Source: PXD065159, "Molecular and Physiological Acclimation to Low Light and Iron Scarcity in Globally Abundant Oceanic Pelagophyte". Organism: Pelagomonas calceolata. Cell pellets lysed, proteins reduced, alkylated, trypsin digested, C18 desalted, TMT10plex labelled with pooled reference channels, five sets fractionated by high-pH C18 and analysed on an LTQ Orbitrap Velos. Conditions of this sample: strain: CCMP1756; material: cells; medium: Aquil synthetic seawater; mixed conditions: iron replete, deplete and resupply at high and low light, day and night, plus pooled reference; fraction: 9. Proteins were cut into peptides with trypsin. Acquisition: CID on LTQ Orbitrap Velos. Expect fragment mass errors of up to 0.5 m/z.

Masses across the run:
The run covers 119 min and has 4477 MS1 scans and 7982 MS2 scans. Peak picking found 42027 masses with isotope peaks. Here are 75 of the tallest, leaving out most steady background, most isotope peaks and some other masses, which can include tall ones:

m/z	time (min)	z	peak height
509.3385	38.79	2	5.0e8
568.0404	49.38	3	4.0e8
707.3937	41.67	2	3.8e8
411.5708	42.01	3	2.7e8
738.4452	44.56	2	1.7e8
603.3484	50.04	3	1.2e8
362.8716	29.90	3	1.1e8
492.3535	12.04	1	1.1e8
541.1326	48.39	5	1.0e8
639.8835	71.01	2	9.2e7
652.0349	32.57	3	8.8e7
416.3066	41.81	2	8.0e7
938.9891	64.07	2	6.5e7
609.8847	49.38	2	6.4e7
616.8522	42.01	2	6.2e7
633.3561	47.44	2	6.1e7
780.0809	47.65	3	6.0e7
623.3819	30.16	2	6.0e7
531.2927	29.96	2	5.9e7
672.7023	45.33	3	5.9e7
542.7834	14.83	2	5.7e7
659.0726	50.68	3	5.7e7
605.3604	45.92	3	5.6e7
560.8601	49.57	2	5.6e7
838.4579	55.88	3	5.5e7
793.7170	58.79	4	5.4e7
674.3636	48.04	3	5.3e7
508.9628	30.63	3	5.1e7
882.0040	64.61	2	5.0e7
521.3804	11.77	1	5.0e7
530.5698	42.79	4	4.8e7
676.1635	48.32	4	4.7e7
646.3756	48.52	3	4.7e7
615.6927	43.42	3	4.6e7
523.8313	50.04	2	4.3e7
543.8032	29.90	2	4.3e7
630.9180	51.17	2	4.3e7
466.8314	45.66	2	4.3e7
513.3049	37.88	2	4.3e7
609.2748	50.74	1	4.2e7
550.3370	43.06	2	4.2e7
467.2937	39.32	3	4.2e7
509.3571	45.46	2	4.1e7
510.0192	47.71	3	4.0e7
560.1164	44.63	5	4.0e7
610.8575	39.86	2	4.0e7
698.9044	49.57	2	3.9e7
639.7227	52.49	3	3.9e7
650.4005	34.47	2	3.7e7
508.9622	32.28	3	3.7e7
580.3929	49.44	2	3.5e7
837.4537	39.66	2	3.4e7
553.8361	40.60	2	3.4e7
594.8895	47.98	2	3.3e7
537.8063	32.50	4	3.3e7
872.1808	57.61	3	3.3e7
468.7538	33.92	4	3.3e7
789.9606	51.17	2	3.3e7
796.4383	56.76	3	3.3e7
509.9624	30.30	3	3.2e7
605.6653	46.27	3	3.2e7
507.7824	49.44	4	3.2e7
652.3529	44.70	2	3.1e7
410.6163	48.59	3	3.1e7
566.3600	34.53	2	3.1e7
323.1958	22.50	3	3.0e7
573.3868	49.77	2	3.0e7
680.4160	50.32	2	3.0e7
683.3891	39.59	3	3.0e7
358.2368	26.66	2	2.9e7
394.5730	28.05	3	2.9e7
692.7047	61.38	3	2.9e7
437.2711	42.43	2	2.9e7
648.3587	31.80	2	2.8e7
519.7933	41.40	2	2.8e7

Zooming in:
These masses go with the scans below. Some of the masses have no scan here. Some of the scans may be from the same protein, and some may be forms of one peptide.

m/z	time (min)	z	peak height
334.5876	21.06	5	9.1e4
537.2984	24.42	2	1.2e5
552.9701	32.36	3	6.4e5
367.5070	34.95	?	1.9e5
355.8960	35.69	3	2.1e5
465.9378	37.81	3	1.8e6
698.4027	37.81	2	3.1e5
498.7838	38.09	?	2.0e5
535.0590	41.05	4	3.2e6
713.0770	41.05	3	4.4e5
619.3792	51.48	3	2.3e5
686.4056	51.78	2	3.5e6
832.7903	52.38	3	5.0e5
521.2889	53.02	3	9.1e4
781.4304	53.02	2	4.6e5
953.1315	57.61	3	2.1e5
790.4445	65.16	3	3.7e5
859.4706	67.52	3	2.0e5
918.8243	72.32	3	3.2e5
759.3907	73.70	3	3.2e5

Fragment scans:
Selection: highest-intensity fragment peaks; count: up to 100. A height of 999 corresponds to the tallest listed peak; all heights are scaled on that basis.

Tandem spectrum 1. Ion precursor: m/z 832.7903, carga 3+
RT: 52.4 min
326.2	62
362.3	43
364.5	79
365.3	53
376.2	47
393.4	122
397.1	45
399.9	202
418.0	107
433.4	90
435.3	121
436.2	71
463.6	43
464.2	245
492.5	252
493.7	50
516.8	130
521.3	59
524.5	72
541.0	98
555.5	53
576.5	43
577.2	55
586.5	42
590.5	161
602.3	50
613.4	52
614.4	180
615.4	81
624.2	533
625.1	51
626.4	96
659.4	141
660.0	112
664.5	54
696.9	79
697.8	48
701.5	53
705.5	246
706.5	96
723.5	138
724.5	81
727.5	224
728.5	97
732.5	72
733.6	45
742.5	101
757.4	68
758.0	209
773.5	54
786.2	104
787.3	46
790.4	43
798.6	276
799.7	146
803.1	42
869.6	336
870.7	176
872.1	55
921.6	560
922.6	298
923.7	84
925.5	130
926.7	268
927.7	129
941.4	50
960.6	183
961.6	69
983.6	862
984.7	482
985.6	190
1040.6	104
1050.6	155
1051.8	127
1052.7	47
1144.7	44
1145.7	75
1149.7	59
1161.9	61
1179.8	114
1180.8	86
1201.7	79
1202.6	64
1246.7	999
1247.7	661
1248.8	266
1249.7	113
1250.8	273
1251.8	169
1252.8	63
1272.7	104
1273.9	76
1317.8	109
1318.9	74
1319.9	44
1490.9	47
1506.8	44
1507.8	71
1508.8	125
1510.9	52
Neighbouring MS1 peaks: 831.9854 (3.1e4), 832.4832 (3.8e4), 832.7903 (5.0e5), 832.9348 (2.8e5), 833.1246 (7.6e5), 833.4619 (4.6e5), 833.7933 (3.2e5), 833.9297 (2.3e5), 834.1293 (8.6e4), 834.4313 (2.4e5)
Peak identities: y4 at 555.5, y5 +A at 626.4, y6 +P at 723.5, y6(2+) at 362.3, y8 +PT at 921.6, y9 +E at 1050.6, y10 +V at 1149.7, y11 +P at 1246.7, y11(2+) at 624.2, y12 +A at 1317.8, y12(2+) at 659.4, y14(2+) +PV at 757.4, y15(2+) +G at 786.2, b4 at 614.4, b5 +L at 727.5, b6 +A at 798.6, b7 +A at 869.6, b8 +G at 926.7, b9 +G at 983.6, b10(2+) +P at 541.0, b11 +V at 1179.8, b11(2+) at 590.5, b12 +A at 1250.8, y6-H2O at 705.5, a4 at 586.5, b4 iso1 at 615.4, y6 iso1 at 724.5, b5 iso1 at 728.5, b6 iso1 at 799.7, b7 iso1 at 870.7, y8 iso1 at 922.6, b8 iso1 at 927.7, b9 iso1 at 984.7, y9 iso1 at 1051.8, b11 iso1 at 1180.8, y11 iso1 at 1247.7, b12 iso1 at 1251.8, y12 iso1 at 1318.9
Candidates:
1. (+229.16)-EAALLAAGGPVAPVEPTPAHGWR | 99%
Protein: WW domain-containing protein (PECAL_3P01880, A0A8J2SE62)

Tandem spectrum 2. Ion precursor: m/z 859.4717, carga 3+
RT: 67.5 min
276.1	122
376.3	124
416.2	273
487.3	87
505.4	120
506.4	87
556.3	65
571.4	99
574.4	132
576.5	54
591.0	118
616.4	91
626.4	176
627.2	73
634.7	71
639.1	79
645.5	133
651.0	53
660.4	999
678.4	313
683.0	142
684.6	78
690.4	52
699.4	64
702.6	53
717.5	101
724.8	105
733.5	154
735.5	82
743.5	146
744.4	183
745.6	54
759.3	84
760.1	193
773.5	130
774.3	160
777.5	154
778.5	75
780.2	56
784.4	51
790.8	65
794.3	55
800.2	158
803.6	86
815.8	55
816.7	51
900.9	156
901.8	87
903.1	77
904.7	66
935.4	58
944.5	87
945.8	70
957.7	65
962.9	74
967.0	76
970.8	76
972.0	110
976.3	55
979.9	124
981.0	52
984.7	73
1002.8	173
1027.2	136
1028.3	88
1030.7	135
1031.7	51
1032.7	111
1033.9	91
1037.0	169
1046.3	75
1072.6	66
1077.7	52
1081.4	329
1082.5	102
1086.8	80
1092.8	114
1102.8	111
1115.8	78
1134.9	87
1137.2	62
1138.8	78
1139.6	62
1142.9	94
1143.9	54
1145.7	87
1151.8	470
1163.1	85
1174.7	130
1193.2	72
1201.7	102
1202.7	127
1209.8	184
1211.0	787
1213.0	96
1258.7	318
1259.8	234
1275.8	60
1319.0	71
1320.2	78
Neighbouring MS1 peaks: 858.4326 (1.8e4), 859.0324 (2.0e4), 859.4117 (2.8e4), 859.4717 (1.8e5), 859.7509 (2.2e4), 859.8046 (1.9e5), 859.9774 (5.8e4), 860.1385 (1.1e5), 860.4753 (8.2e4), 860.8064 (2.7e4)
Peak identities: y2 +TR at 276.1, y6 at 690.4, y7 +S at 777.5, y10 +ALK(+229.16) at 1319.0, y10(2+) at 660.4, y11(2+) +D at 717.5, y12(2+) +I at 774.3, y18(2+) at 1081.4, y19(2+) +D at 1138.8, b2 +(+229.16)-AD at 416.2, b3 +A at 487.3, b4 +S at 574.4, b5 +A at 645.5, b6 +Q at 773.5, b8 +QE at 1030.7, b10 +ID at 1258.7, b13(2+) +ALK(+229.16) at 900.9, b15(2+) +SA at 979.9, b17(2+) +LT at 1086.8, b19(2+) +ET at 1201.7, y10-H2O(2+) at 651.0, b4-H2O at 556.3, b16-H2O(2+) at 1027.2, y7 iso1 at 778.5, b8 iso1 at 1031.7, b10 iso1 at 1259.8
Candidates:
1. (+229.16)-ADASAQQEIDALK(+229.16)SALTETR | 99%
Protein: PDZ domain-containing protein (PECAL_3P06100, A0A8J2WIZ0)

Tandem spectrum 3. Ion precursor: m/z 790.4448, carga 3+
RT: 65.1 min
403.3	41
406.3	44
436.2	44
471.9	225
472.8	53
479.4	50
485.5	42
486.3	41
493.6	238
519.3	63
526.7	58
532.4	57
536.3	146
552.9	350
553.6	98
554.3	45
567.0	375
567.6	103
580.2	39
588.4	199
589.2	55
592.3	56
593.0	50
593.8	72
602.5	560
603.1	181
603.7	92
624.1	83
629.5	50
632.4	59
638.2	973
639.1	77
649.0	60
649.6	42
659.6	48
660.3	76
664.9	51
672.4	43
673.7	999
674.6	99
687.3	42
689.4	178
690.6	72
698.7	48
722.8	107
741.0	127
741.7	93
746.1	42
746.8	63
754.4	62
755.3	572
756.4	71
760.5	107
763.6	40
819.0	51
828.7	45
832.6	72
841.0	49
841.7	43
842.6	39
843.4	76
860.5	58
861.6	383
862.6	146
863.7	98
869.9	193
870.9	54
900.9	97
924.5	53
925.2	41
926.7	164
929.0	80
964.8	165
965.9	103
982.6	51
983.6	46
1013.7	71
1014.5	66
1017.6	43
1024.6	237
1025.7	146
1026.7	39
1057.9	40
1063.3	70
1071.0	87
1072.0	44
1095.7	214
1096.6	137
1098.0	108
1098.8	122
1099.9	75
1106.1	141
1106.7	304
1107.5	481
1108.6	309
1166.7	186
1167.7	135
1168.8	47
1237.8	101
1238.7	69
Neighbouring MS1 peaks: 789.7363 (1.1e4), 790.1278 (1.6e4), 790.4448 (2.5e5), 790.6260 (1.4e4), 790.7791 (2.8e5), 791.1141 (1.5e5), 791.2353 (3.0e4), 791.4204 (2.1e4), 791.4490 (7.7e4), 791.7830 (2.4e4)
Peak identities: y3 +C(+57.02)AR at 406.3, y4 +L at 519.3, y5 +L at 632.4, y6 +G at 689.4, y8 +AT at 861.6, y9 +Y at 1024.6, y10 +A at 1095.7, y11 +A at 1166.7, y12 +A at 1237.8, y17(2+) at 1013.7, b5(2+) at 493.6, b6(2+) +F at 567.0, b7(2+) +A at 602.5, b8(2+) +A at 638.2, b9(2+) +A at 673.7, b10(2+) +Y at 755.3, b12(2+) +AT at 841.0, b13(2+) +G at 869.9, b15(2+) +LL at 982.6, y6-NH3 at 672.4, y14-H2O(2+) at 741.0, y6 iso1 at 690.6, y8 iso1 at 862.6, y9 iso1 at 1025.7, y10 iso1 at 1096.6, y11 iso1 at 1167.7, y12 iso1 at 1238.7
Candidates:
1. (+229.16)-NGLK(+229.16)NFAAAYATGLLC(+57.02)AR | 99%
Protein: Large ribosomal subunit protein uL18 C-terminal eukaryotes domain-containing protein (PECAL_2P09390, A0A8J2SCH1)

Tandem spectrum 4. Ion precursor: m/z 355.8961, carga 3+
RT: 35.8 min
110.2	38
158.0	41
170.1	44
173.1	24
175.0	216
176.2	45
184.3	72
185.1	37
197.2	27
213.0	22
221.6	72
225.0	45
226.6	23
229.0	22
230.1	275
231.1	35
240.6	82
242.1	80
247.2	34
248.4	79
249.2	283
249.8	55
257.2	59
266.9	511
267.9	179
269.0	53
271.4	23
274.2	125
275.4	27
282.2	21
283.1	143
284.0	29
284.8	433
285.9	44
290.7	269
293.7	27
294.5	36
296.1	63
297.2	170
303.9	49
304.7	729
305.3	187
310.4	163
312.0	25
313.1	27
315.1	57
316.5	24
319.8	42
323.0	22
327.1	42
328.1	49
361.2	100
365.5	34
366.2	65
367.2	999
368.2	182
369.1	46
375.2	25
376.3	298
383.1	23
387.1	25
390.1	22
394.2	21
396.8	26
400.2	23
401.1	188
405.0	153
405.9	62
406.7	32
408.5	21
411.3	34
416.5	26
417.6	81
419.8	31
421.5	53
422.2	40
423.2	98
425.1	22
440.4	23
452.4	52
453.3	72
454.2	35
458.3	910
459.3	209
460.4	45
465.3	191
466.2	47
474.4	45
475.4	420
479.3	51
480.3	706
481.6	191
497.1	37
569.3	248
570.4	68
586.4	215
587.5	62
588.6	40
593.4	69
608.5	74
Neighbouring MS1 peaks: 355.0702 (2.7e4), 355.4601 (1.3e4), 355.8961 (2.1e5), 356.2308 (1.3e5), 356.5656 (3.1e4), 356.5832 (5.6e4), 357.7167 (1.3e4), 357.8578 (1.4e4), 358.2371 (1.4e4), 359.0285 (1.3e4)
Peak identities: y1 +R at 175.0, y2 +V at 274.2, y4 +LA at 458.3, y4(2+) at 230.1, y5 +Q at 586.4, b1 +(+229.16)-H at 367.2, b2 +I at 480.3, b2(2+) at 240.6, b3(2+) +Q at 304.7, b4(2+) +L at 361.2, y5-NH3 at 569.3, b1 iso1 at 368.2, y4 iso1 at 459.3, y5-NH3 iso1 at 570.4, y5 iso1 at 587.5
Candidates:
1. (+229.16)-HIQLAVR | 85%
2. (+229.16)-HLQIAVR | 10%
Protein: Histone H2A (PECAL_4P13770, A0A8J2X4E0)

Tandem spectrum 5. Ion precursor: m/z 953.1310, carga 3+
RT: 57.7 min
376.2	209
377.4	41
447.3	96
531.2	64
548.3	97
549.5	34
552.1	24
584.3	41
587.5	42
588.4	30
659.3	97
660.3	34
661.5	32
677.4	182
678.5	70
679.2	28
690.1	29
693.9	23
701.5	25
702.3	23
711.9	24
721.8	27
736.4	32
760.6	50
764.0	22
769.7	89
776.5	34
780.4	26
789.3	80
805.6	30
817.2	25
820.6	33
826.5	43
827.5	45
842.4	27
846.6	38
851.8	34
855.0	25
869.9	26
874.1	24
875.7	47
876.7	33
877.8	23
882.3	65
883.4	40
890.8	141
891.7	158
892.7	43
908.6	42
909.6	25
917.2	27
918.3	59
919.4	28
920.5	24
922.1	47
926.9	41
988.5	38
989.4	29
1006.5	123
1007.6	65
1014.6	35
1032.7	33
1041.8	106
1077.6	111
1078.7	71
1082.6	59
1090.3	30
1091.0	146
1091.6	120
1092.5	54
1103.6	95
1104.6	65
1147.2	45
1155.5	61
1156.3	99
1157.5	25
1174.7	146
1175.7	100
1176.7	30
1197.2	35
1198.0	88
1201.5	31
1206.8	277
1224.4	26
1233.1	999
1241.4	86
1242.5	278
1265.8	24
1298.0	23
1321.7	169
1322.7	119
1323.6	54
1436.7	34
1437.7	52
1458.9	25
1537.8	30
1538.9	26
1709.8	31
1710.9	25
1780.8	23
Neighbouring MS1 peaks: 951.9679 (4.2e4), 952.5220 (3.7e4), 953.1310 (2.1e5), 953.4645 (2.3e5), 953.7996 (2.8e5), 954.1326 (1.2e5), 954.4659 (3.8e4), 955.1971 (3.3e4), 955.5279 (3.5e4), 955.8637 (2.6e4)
Peak identities: y1 +K(+229.16) at 376.2, y2 +A at 447.3, y3 +T at 548.3, y4 +E at 677.4, y5 +V at 776.5, y7 +DD at 1006.5, y8 +A at 1077.6, y14(2+) at 842.4, b4 at 584.3, b6 +LE at 826.5, b8 +NY at 1103.6, b9 +A at 1174.7, b10 +F at 1321.7, b11 +D at 1436.7, b12 +T at 1537.8, b12(2+) at 769.7, b14 +GD at 1709.8, b15 +A at 1780.8, b15(2+) at 890.8, b18(2+) +ADD at 1041.8, b19(2+) +V at 1091.0, b20(2+) +E at 1155.5, y4-H2O at 659.3, y7-H2O at 988.5, b13-H2O(2+) or b13-NH3(2+) at 789.3, b22(2+) or y21-H2O(2+) at 1241.4, y1 iso1 at 377.4, y3 iso1 at 549.5, y4 iso1 at 678.5, y7-H2O iso1 at 989.4, y7 iso1 at 1007.6, y8 iso1 at 1078.7, b8 iso1 at 1104.6, b9 iso1 at 1175.7, b10 iso1 at 1322.7, b12 iso1 at 1538.9, b14 iso1 at 1710.9
Candidates:
1. (+229.16)-AGPELENYAFDTGDAADDVETAK(+229.16) | 99%
Protein: Endoplasmic reticulum oxidoreductin 1 (PECAL_3P16380, A0A8J2SP79)

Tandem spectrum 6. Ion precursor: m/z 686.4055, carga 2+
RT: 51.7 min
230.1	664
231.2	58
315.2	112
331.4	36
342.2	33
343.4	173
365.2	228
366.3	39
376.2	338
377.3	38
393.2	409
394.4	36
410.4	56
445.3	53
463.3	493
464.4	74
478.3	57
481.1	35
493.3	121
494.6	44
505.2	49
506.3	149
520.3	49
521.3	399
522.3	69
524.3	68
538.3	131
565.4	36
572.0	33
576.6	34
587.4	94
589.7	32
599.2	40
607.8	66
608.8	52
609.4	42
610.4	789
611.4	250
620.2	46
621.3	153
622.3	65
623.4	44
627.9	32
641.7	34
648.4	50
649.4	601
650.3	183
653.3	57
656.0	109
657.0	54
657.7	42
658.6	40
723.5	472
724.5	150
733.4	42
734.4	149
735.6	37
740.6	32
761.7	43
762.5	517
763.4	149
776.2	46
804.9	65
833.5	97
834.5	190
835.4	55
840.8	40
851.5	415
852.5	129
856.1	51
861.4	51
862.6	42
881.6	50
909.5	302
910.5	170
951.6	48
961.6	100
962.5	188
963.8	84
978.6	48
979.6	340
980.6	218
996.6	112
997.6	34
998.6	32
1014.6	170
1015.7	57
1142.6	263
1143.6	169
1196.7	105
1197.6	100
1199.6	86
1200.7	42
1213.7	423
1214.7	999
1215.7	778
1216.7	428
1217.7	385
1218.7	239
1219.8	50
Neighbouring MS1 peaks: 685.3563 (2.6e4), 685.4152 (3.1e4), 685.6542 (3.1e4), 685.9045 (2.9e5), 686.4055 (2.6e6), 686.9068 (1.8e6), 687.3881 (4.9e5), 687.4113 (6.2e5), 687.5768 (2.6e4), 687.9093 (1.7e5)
Peak identities: y1 +K(+229.16) at 376.2, y2 +S at 463.3, y3 +F at 610.4, y4 +L at 723.5, y5 +Q at 851.5, y6 +Q at 979.6, b1 +(+229.16)-Y at 393.2, b2 +Q at 521.3, b3 +Q at 649.4, b4 +L at 762.5, b5 +F at 909.5, b6 +S at 996.6, y2-H2O at 445.3, y5-H2O at 833.5, y5-NH3 at 834.5, y6-H2O at 961.6, y6-NH3 at 962.5, b6-H2O at 978.6, a1 at 365.2, a2 at 493.3, a3 at 621.3, a4 at 734.4, y1 iso1 at 377.3, b1 iso1 at 394.4, y2 iso1 at 464.4, b2 iso1 at 522.3, y3 iso1 at 611.4, b3 iso1 at 650.3, y4 iso1 at 724.5, b4 iso1 at 763.4, y5-NH3 iso1 at 835.4, y5 iso1 at 852.5, b5 iso1 at 910.5, y6 iso1 at 980.6, b6 iso1 at 997.6
Candidates:
1. (+229.16)-YQQLFSK(+229.16) | 99%
Protein: Large ribosomal subunit protein uL18 C-terminal eukaryotes domain-containing protein (PECAL_2P09390, A0A8J2SCH1)

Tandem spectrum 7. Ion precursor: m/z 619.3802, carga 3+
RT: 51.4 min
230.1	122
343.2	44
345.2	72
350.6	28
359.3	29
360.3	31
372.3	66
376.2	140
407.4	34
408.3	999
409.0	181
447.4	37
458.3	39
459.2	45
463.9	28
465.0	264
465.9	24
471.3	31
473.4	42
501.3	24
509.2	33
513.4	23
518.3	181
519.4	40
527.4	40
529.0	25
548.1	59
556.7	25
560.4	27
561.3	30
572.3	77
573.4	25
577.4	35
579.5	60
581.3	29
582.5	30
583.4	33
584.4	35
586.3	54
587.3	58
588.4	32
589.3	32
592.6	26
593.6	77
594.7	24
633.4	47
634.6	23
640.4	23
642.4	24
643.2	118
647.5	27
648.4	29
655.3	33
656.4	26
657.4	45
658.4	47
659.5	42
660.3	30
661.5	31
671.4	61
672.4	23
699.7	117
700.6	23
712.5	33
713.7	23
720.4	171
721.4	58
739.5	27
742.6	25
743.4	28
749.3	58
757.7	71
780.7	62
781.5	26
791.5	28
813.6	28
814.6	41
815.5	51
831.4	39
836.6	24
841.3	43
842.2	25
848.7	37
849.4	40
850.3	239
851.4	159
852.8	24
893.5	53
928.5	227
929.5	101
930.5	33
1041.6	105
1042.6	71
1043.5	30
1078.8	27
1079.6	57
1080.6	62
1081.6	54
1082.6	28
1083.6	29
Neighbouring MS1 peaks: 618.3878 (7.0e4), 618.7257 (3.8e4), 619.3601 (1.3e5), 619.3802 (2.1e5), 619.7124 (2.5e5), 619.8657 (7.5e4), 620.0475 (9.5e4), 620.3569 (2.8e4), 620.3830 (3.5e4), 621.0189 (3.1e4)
Peak identities: y4 at 459.2, y4(2+) at 230.1, y5 +I at 572.3, y6 +V at 671.4, y7 +C(+57.02) at 831.4, y9 +IP at 1041.6, b1 +(+229.16)-I at 343.2, b3 +K(+229.16)D at 815.5, b3(2+) at 408.3, b7(2+) at 643.2, b8(2+) +I at 699.7, y8(2+) or b4(2+) at 465.0, y8 or b4 at 928.5, y5 iso1 at 573.4, y9 iso1 at 1042.6
Candidates:
1. (+229.16)-IK(+229.16)DIPC(+57.02)VIVQGR | 99%
Protein: Proline iminopeptidase (PECAL_2P16290, A0A8J2WZX0)

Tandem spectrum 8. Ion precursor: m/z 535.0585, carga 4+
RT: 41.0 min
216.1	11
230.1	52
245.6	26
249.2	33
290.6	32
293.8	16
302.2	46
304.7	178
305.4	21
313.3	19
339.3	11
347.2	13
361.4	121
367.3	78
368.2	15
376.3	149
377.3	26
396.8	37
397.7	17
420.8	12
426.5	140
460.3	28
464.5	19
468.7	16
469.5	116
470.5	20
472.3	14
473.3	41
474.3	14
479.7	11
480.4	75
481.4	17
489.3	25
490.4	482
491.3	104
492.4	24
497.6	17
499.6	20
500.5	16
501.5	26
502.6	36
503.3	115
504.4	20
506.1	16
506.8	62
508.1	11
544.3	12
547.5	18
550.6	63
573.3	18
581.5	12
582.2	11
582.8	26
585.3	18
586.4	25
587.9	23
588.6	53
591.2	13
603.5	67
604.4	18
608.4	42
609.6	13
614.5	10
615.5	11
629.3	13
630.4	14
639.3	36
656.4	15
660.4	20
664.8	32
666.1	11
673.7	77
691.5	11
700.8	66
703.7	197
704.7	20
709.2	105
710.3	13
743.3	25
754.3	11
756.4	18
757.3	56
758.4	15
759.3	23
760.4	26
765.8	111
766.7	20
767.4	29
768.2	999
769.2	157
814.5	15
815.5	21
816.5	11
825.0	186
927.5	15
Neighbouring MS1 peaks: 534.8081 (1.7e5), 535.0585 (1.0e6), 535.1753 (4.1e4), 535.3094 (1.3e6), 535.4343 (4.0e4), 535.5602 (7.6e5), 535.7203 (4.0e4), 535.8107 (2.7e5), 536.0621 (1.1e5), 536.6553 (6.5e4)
Compared with scan 4, the neutral mass is about 1071.54 Da heavier. Recurring here: scan 4's b1, b2, b3(2+) and b4(2+). Moved by the same mass, divided by the ion's charge: that scan's y4(2+) to 765.8 (y11(2+) here).
Peak identities: y1 +K(+229.16) at 376.3, y2 +N at 490.4, y3 +L at 603.5, y10(2+) at 709.2, y11(2+) +L at 765.8, b1 +(+229.16)-H at 367.3, b2 +I at 480.4, b3 +Q at 608.4, b3(2+) at 304.7, b4(2+) +L at 361.4, b5(2+) +A at 396.8, b9(3+) at 426.5, b10(2+) +E at 703.7, b10(3+) at 469.5, b11(2+) +E at 768.2, y3-NH3 at 586.4, b1 iso1 at 368.2, y1 iso1 at 377.3, b2 iso1 at 481.4, y2 iso1 at 491.3, y3 iso1 at 604.4, b3 iso1 at 609.6
Candidates:
1. (+229.16)-HIQLAVRNDEELNK(+229.16) | 99%
Protein: Histone H2A (PECAL_4P13770, A0A8J2X4E0)

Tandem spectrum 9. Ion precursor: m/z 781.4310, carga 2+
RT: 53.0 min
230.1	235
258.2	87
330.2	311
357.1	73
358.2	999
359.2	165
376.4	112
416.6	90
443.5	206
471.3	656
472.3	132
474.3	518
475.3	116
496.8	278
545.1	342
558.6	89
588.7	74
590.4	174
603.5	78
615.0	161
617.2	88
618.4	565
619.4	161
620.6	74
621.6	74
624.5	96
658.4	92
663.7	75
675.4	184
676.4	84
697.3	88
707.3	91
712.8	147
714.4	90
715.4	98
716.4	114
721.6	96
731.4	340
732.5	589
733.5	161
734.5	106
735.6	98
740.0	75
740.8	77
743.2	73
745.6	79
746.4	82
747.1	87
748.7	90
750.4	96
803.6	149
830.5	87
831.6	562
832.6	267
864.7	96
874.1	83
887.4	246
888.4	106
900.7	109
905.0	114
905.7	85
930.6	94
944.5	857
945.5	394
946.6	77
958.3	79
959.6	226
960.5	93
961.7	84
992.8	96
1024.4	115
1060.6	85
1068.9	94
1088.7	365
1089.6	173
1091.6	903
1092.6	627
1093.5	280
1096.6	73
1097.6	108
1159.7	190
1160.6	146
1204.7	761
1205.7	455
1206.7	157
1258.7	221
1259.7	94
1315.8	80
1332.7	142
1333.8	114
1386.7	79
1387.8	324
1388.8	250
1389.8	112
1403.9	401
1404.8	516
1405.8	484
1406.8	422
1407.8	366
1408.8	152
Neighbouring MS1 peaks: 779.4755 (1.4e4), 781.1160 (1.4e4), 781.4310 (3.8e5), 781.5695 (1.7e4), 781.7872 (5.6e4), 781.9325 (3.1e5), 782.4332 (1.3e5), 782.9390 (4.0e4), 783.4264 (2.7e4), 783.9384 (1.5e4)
Peak identities: y4 at 474.3, y6 +QE at 731.4, y7 +V at 830.5, y8 +G at 887.4, y9 +G at 944.5, y10 +F at 1091.6, y11 +L at 1204.7, b1 +(+229.16)-Q at 358.2, b2 +L at 471.3, b3 +F at 618.4, b4 +G at 675.4, b5 +G at 732.5, b6 +V at 831.6, b7 +Q at 959.6, b8 +E at 1088.7, b9 +A at 1159.7, b10 +V at 1258.7, b11 +E at 1387.8, b4-NH3 at 658.4, b5-NH3 at 715.4, a1 at 330.2, a3 at 590.4, a6 at 803.6, a8 at 1060.6, b5-H2O or y6-NH3 at 714.4, b1 iso1 at 359.2, b2 iso1 at 472.3, y4 iso1 at 475.3, b3 iso1 at 619.4, b4 iso1 at 676.4, b5 iso1 at 733.5, b6 iso1 at 832.6, y8 iso1 at 888.4, y9 iso1 at 945.5, b7 iso1 at 960.5, b8 iso1 at 1089.6, y10 iso1 at 1092.6, b9 iso1 at 1160.6, y11 iso1 at 1205.7, b10 iso1 at 1259.7, b11 iso1 at 1388.8
Candidates:
1. (+229.16)-QLFGGVQEAVER | 99%
Protein: Signal recognition particle SRP54 subunit M-domain domain-containing protein (PCAL00307_LOCUS2129, A0A7S4E2X1)

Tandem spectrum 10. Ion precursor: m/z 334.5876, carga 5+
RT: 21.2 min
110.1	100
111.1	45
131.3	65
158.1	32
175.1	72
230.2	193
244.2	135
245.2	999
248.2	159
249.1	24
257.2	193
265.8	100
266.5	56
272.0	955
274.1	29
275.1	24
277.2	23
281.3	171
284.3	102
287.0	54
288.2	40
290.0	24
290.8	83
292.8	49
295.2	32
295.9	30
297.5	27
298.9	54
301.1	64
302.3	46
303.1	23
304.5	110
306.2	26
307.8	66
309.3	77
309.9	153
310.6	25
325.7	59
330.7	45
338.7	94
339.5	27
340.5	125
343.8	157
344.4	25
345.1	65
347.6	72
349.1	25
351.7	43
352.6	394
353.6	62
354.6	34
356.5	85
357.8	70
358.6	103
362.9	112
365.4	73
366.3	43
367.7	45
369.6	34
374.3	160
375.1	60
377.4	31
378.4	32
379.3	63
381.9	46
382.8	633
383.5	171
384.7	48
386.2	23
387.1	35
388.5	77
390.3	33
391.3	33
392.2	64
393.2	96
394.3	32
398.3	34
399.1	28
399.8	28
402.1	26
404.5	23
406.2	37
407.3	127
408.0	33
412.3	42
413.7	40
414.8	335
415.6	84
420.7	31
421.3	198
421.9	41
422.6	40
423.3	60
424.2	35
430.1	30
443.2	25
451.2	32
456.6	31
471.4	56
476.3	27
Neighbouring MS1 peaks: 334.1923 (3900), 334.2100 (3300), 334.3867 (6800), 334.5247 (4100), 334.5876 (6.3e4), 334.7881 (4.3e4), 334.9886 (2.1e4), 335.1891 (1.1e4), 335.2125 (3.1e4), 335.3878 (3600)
Peak identities: nothing assigned
Candidates: unassigned

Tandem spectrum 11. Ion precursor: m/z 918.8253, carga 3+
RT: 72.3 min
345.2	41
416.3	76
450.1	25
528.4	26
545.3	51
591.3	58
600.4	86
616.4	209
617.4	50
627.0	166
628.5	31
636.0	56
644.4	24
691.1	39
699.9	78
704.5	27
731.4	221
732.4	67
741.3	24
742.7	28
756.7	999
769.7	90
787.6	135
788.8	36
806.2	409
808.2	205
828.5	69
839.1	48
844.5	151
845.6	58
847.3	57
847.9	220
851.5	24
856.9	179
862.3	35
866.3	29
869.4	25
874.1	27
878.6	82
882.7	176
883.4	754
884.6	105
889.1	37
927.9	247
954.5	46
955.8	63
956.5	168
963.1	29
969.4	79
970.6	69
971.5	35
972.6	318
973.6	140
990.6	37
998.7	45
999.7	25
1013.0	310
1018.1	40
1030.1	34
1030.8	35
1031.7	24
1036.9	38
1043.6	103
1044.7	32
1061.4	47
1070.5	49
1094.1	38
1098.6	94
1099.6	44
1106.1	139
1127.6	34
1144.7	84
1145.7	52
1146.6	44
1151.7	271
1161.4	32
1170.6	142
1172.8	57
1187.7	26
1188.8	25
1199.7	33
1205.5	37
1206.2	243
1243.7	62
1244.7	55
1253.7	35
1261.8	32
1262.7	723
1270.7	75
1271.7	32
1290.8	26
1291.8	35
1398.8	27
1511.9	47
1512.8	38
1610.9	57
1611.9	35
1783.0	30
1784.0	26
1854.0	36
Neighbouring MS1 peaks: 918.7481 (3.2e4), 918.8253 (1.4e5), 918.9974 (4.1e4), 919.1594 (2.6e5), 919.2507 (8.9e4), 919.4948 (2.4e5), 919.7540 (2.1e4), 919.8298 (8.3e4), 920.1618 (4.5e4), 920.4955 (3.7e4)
Peak identities: y4 at 416.3, y5 +E at 545.3, y6 +A at 616.4, y7 +D at 731.4, y8 +L at 844.5, y10 +AG at 972.6, y11 +A at 1043.6, y12 +T at 1144.7, y13 +V at 1243.7, b6 at 828.5, b9 +AAQ at 1098.6, b10 +T at 1199.7, b10(2+) at 600.4, b11 +A at 1270.7, b12 +Q at 1398.8, b13 +I at 1511.9, b13(2+) at 756.7, b14 +V at 1610.9, b14(2+) at 806.2, b15(2+) +T at 856.9, b16 +A at 1783.0, b17 +A at 1854.0, b17(2+) at 927.9, b18(2+) +G at 956.5, b19(2+) +L at 1013.0, b25(2+) at 1290.8, y12-NH3 at 1127.6, y16-H2O(2+) at 769.7, b15-H2O(2+) or b15-NH3(2+) at 847.9, y6 iso1 at 617.4, y7 iso1 at 732.4, y8 iso1 at 845.6, y10 iso1 at 973.6, y11 iso1 at 1044.7, b9 iso1 at 1099.6, y12 iso1 at 1145.7, y13 iso1 at 1244.7, b11 iso1 at 1271.7, b13 iso1 at 1512.8, b14 iso1 at 1611.9, b16 iso1 at 1784.0
Candidates:
1. (+229.16)-QAVDNAAAQTAQIVTAAGLDAEALGR | 99%
Protein: Growth arrest-specific protein 8 domain-containing protein (PECAL_2P20020, A0A8J2SEB4)

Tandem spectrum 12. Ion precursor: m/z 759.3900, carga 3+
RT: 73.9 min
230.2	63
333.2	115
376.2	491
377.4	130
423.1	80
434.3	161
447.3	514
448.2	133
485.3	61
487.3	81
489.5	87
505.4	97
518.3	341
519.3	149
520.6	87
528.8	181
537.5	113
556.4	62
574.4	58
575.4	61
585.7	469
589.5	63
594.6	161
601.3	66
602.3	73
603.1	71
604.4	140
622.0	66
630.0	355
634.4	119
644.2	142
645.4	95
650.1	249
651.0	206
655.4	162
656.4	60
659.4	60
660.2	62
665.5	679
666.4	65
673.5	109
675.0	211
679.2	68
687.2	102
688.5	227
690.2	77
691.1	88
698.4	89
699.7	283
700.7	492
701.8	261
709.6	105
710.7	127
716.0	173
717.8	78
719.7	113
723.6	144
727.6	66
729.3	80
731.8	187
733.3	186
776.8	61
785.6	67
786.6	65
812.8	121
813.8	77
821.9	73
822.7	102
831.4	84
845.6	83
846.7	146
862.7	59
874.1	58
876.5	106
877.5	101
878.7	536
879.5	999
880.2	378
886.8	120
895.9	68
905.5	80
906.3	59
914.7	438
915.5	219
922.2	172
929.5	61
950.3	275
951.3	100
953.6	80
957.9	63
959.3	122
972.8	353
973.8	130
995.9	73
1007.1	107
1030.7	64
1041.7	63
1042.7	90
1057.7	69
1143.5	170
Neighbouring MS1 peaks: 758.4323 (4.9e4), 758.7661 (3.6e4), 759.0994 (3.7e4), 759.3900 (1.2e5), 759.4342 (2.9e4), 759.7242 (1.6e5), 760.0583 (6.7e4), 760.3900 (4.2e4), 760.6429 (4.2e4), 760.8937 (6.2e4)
Peak identities: y3 +SAR at 333.2, y4 +T at 434.3, y5 +A at 505.4, y6 +E at 634.4, y8 +LE at 876.5, y18(2+) at 880.2, b10(2+) at 594.6, b11(2+) +A at 630.0, b12(2+) +A at 665.5, b13(2+) +A at 700.7, b16(2+) +LEE at 886.8, b17(2+) +A at 922.2, b18(2+) +T at 972.8, y9-H2O at 929.5, b20-H2O(2+) at 1042.7, y5-H2O or b8(2+) at 487.3
Candidates:
1. (+229.16)-SEAADAAQTLAAALEEATSAR | 90%
Protein: PDZ domain-containing protein (PECAL_3P06100, A0A8J2WIZ0)

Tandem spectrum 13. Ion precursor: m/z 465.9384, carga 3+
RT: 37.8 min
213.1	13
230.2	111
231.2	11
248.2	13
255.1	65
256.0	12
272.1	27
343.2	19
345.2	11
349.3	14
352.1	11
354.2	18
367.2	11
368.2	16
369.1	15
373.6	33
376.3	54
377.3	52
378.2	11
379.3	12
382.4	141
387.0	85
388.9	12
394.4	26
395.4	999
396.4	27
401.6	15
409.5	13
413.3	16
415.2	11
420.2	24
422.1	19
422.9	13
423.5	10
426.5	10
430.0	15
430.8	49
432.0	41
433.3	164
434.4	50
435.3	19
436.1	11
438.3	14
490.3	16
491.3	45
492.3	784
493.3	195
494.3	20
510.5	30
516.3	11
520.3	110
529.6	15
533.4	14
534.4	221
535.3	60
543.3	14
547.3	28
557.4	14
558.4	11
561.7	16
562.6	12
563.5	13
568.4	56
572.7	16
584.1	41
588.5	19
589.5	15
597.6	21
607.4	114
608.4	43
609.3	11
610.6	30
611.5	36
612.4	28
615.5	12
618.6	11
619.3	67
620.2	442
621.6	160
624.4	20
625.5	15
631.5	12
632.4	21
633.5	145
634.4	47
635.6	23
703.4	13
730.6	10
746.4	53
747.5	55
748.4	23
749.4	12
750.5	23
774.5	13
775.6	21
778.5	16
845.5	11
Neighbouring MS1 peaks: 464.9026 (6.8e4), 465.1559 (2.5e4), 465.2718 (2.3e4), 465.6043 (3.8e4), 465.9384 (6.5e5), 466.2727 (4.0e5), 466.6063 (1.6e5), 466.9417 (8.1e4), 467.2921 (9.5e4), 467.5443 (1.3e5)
Peak identities: y1 +K(+229.16) at 376.3, y2 +G at 433.3, y3 +T at 534.4, y4 +V at 633.5, y5(2+) +R at 395.4, b2 +(+229.16)-FD at 492.3, b3 +D at 607.4, b4(2+) +R at 382.4, b4-NH3 at 746.4, y2 iso1 at 434.4, b2 iso1 at 493.3, y3 iso1 at 535.3, b3 iso1 at 608.4, y4 iso1 at 634.4
Candidates:
1. (+229.16)-FDDRVTGK(+229.16) | 99%
Protein: Thiamine pyrophosphate enzyme central domain-containing protein (PCAL00307_LOCUS11637, A0A7S3ZWF5)

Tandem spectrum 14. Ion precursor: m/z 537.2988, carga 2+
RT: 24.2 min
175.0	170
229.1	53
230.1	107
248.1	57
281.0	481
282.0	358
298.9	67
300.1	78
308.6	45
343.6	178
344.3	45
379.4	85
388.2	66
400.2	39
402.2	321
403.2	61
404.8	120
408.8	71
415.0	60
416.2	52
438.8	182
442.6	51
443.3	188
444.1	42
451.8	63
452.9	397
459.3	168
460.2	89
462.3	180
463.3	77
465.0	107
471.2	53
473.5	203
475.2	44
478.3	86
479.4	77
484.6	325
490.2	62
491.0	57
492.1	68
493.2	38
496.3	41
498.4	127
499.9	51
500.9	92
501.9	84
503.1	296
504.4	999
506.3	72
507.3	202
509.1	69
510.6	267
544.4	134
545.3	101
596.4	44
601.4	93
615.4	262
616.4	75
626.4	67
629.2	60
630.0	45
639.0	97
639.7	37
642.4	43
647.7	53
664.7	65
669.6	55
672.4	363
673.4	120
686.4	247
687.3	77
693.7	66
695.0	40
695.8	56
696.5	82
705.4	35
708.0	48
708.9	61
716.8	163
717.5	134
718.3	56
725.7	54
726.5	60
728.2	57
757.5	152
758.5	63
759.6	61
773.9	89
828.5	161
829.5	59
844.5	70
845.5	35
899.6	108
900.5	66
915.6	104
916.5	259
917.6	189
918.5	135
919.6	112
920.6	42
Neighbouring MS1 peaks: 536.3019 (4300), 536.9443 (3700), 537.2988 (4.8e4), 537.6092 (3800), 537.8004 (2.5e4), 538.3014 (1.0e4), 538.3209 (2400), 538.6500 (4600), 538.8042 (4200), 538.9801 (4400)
Peak identities: y1 +R at 175.0, y5 at 459.3, y7 +AA at 601.4, y8 +A at 672.4, b2 +(+229.16)-GD at 402.2, b4 +AA at 544.4, b5 +A at 615.4, b6 +A at 686.4, b7 +A at 757.5, b8 +A at 828.5, b9 +A at 899.6, b2 iso1 at 403.2, b5 iso1 at 616.4, y8 iso1 at 673.4, b6 iso1 at 687.3, b7 iso1 at 758.5, b8 iso1 at 829.5, b9 iso1 at 900.5
Candidates:
1. (+229.16)-GDAAAAAAAR | 99%
Protein: PDZ domain-containing protein (PECAL_3P06100, A0A8J2WIZ0)

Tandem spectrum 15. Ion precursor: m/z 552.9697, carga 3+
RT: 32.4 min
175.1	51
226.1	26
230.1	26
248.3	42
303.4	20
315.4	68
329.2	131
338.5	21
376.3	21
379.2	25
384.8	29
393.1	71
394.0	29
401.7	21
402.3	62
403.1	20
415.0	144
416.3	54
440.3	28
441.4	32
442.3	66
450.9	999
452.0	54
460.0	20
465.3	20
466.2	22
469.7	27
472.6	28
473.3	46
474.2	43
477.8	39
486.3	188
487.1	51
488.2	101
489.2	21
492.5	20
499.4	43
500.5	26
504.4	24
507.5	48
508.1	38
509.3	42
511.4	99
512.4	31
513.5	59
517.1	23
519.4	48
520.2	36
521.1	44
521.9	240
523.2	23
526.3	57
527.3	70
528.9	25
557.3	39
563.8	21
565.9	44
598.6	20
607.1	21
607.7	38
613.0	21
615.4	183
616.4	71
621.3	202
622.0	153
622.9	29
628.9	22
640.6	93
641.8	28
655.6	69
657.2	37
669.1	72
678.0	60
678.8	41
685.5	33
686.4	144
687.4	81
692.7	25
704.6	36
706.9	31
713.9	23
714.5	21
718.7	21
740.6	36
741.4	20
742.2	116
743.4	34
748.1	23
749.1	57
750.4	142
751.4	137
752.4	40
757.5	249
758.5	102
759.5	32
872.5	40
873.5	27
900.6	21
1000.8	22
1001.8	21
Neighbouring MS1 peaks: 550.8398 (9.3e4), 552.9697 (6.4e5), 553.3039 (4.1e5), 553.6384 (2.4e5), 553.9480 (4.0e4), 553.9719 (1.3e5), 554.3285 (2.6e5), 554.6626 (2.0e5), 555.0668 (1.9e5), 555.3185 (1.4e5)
Peak identities: y1 +R at 175.1, y3 +LQ at 416.3, y5 +AQ at 615.4, y6 +A at 686.4, y7 +A at 757.5, y8 +D at 872.5, b4(2+) at 329.2, b6(2+) +QD at 450.9, b7(2+) +A at 486.3, b8(2+) +A at 521.9, b10(2+) +AQ at 621.3, b12(2+) +LQ at 742.2, b3-NH3 at 511.4, b3-NH3 iso1 at 512.4, y5 iso1 at 616.4, y6 iso1 at 687.4, y7 iso1 at 758.5, y8 iso1 at 873.5
Candidates:
1. (+229.16)-RAAEQDAAAQLQR | 99%
Protein: PDZ domain-containing protein (PECAL_3P06100, A0A8J2WIZ0)

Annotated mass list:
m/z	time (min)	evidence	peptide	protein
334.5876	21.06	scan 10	not assigned	-
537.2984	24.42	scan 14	(+229.16)-GDAAAAAAAR	PDZ domain-containing protein (A0A8J2WIZ0)
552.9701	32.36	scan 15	(+229.16)-RAAEQDAAAQLQR	PDZ domain-containing protein (A0A8J2WIZ0)
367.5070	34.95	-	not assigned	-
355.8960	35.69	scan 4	(+229.16)-HIQLAVR	Histone H2A (A0A8J2X4E0)
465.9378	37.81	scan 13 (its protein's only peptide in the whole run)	(+229.16)-FDDRVTGK(+229.16)	Thiamine pyrophosphate enzyme central domain-containing protein (A0A7S3ZWF5) (rests on one peptide)
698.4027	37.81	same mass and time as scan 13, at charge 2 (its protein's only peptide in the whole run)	(+229.16)-FDDRVTGK(+229.16)	Thiamine pyrophosphate enzyme central domain-containing protein (A0A7S3ZWF5) (rests on one peptide)
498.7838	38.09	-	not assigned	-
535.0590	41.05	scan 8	(+229.16)-HIQLAVRNDEELNK(+229.16)	Histone H2A (A0A8J2X4E0)
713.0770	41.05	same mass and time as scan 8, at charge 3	(+229.16)-HIQLAVRNDEELNK(+229.16)	Histone H2A (A0A8J2X4E0)
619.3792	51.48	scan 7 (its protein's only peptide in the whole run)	(+229.16)-IK(+229.16)DIPC(+57.02)VIVQGR	Proline iminopeptidase (A0A8J2WZX0) (rests on one peptide)
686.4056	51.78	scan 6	(+229.16)-YQQLFSK(+229.16)	Large ribosomal subunit protein uL18 C-terminal eukaryotes domain-containing protein (A0A8J2SCH1)
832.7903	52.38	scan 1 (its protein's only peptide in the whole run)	(+229.16)-EAALLAAGGPVAPVEPTPAHGWR	WW domain-containing protein (A0A8J2SE62) (rests on one peptide)
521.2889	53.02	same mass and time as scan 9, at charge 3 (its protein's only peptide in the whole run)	(+229.16)-QLFGGVQEAVER	Signal recognition particle SRP54 subunit M-domain domain-containing protein (A0A7S4E2X1) (rests on one peptide)
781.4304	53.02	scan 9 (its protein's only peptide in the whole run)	(+229.16)-QLFGGVQEAVER	Signal recognition particle SRP54 subunit M-domain domain-containing protein (A0A7S4E2X1) (rests on one peptide)
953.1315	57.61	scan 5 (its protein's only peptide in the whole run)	(+229.16)-AGPELENYAFDTGDAADDVETAK(+229.16)	Endoplasmic reticulum oxidoreductin 1 (A0A8J2SP79) (rests on one peptide)
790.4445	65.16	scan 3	(+229.16)-NGLK(+229.16)NFAAAYATGLLC(+57.02)AR	Large ribosomal subunit protein uL18 C-terminal eukaryotes domain-containing protein (A0A8J2SCH1)
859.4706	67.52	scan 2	(+229.16)-ADASAQQEIDALK(+229.16)SALTETR	PDZ domain-containing protein (A0A8J2WIZ0)
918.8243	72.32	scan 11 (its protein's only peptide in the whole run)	(+229.16)-QAVDNAAAQTAQIVTAAGLDAEALGR	Growth arrest-specific protein 8 domain-containing protein (A0A8J2SEB4) (rests on one peptide)
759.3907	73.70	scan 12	(+229.16)-SEAADAAQTLAAALEEATSAR	PDZ domain-containing protein (A0A8J2WIZ0)

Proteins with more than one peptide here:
- Scans 2, 12, 14 and 15: 4 peptides of PDZ domain-containing protein (PECAL_3P06100, A0A8J2WIZ0). These scans cover residues 217-236, 718-738, 856-865 and 1011-1023 of its 1438 residues.
- Scans 3 and 6: 2 peptides of Large ribosomal subunit protein uL18 C-terminal eukaryotes domain-containing protein (PECAL_2P09390, A0A8J2SCH1). These scans cover residues 90-107 and 228-234 of its 321 residues.
- Scans 4 and 8: 2 peptides of Histone H2A (PECAL_4P13770, A0A8J2X4E0). These scans cover residues 203-216 of its 260 residues.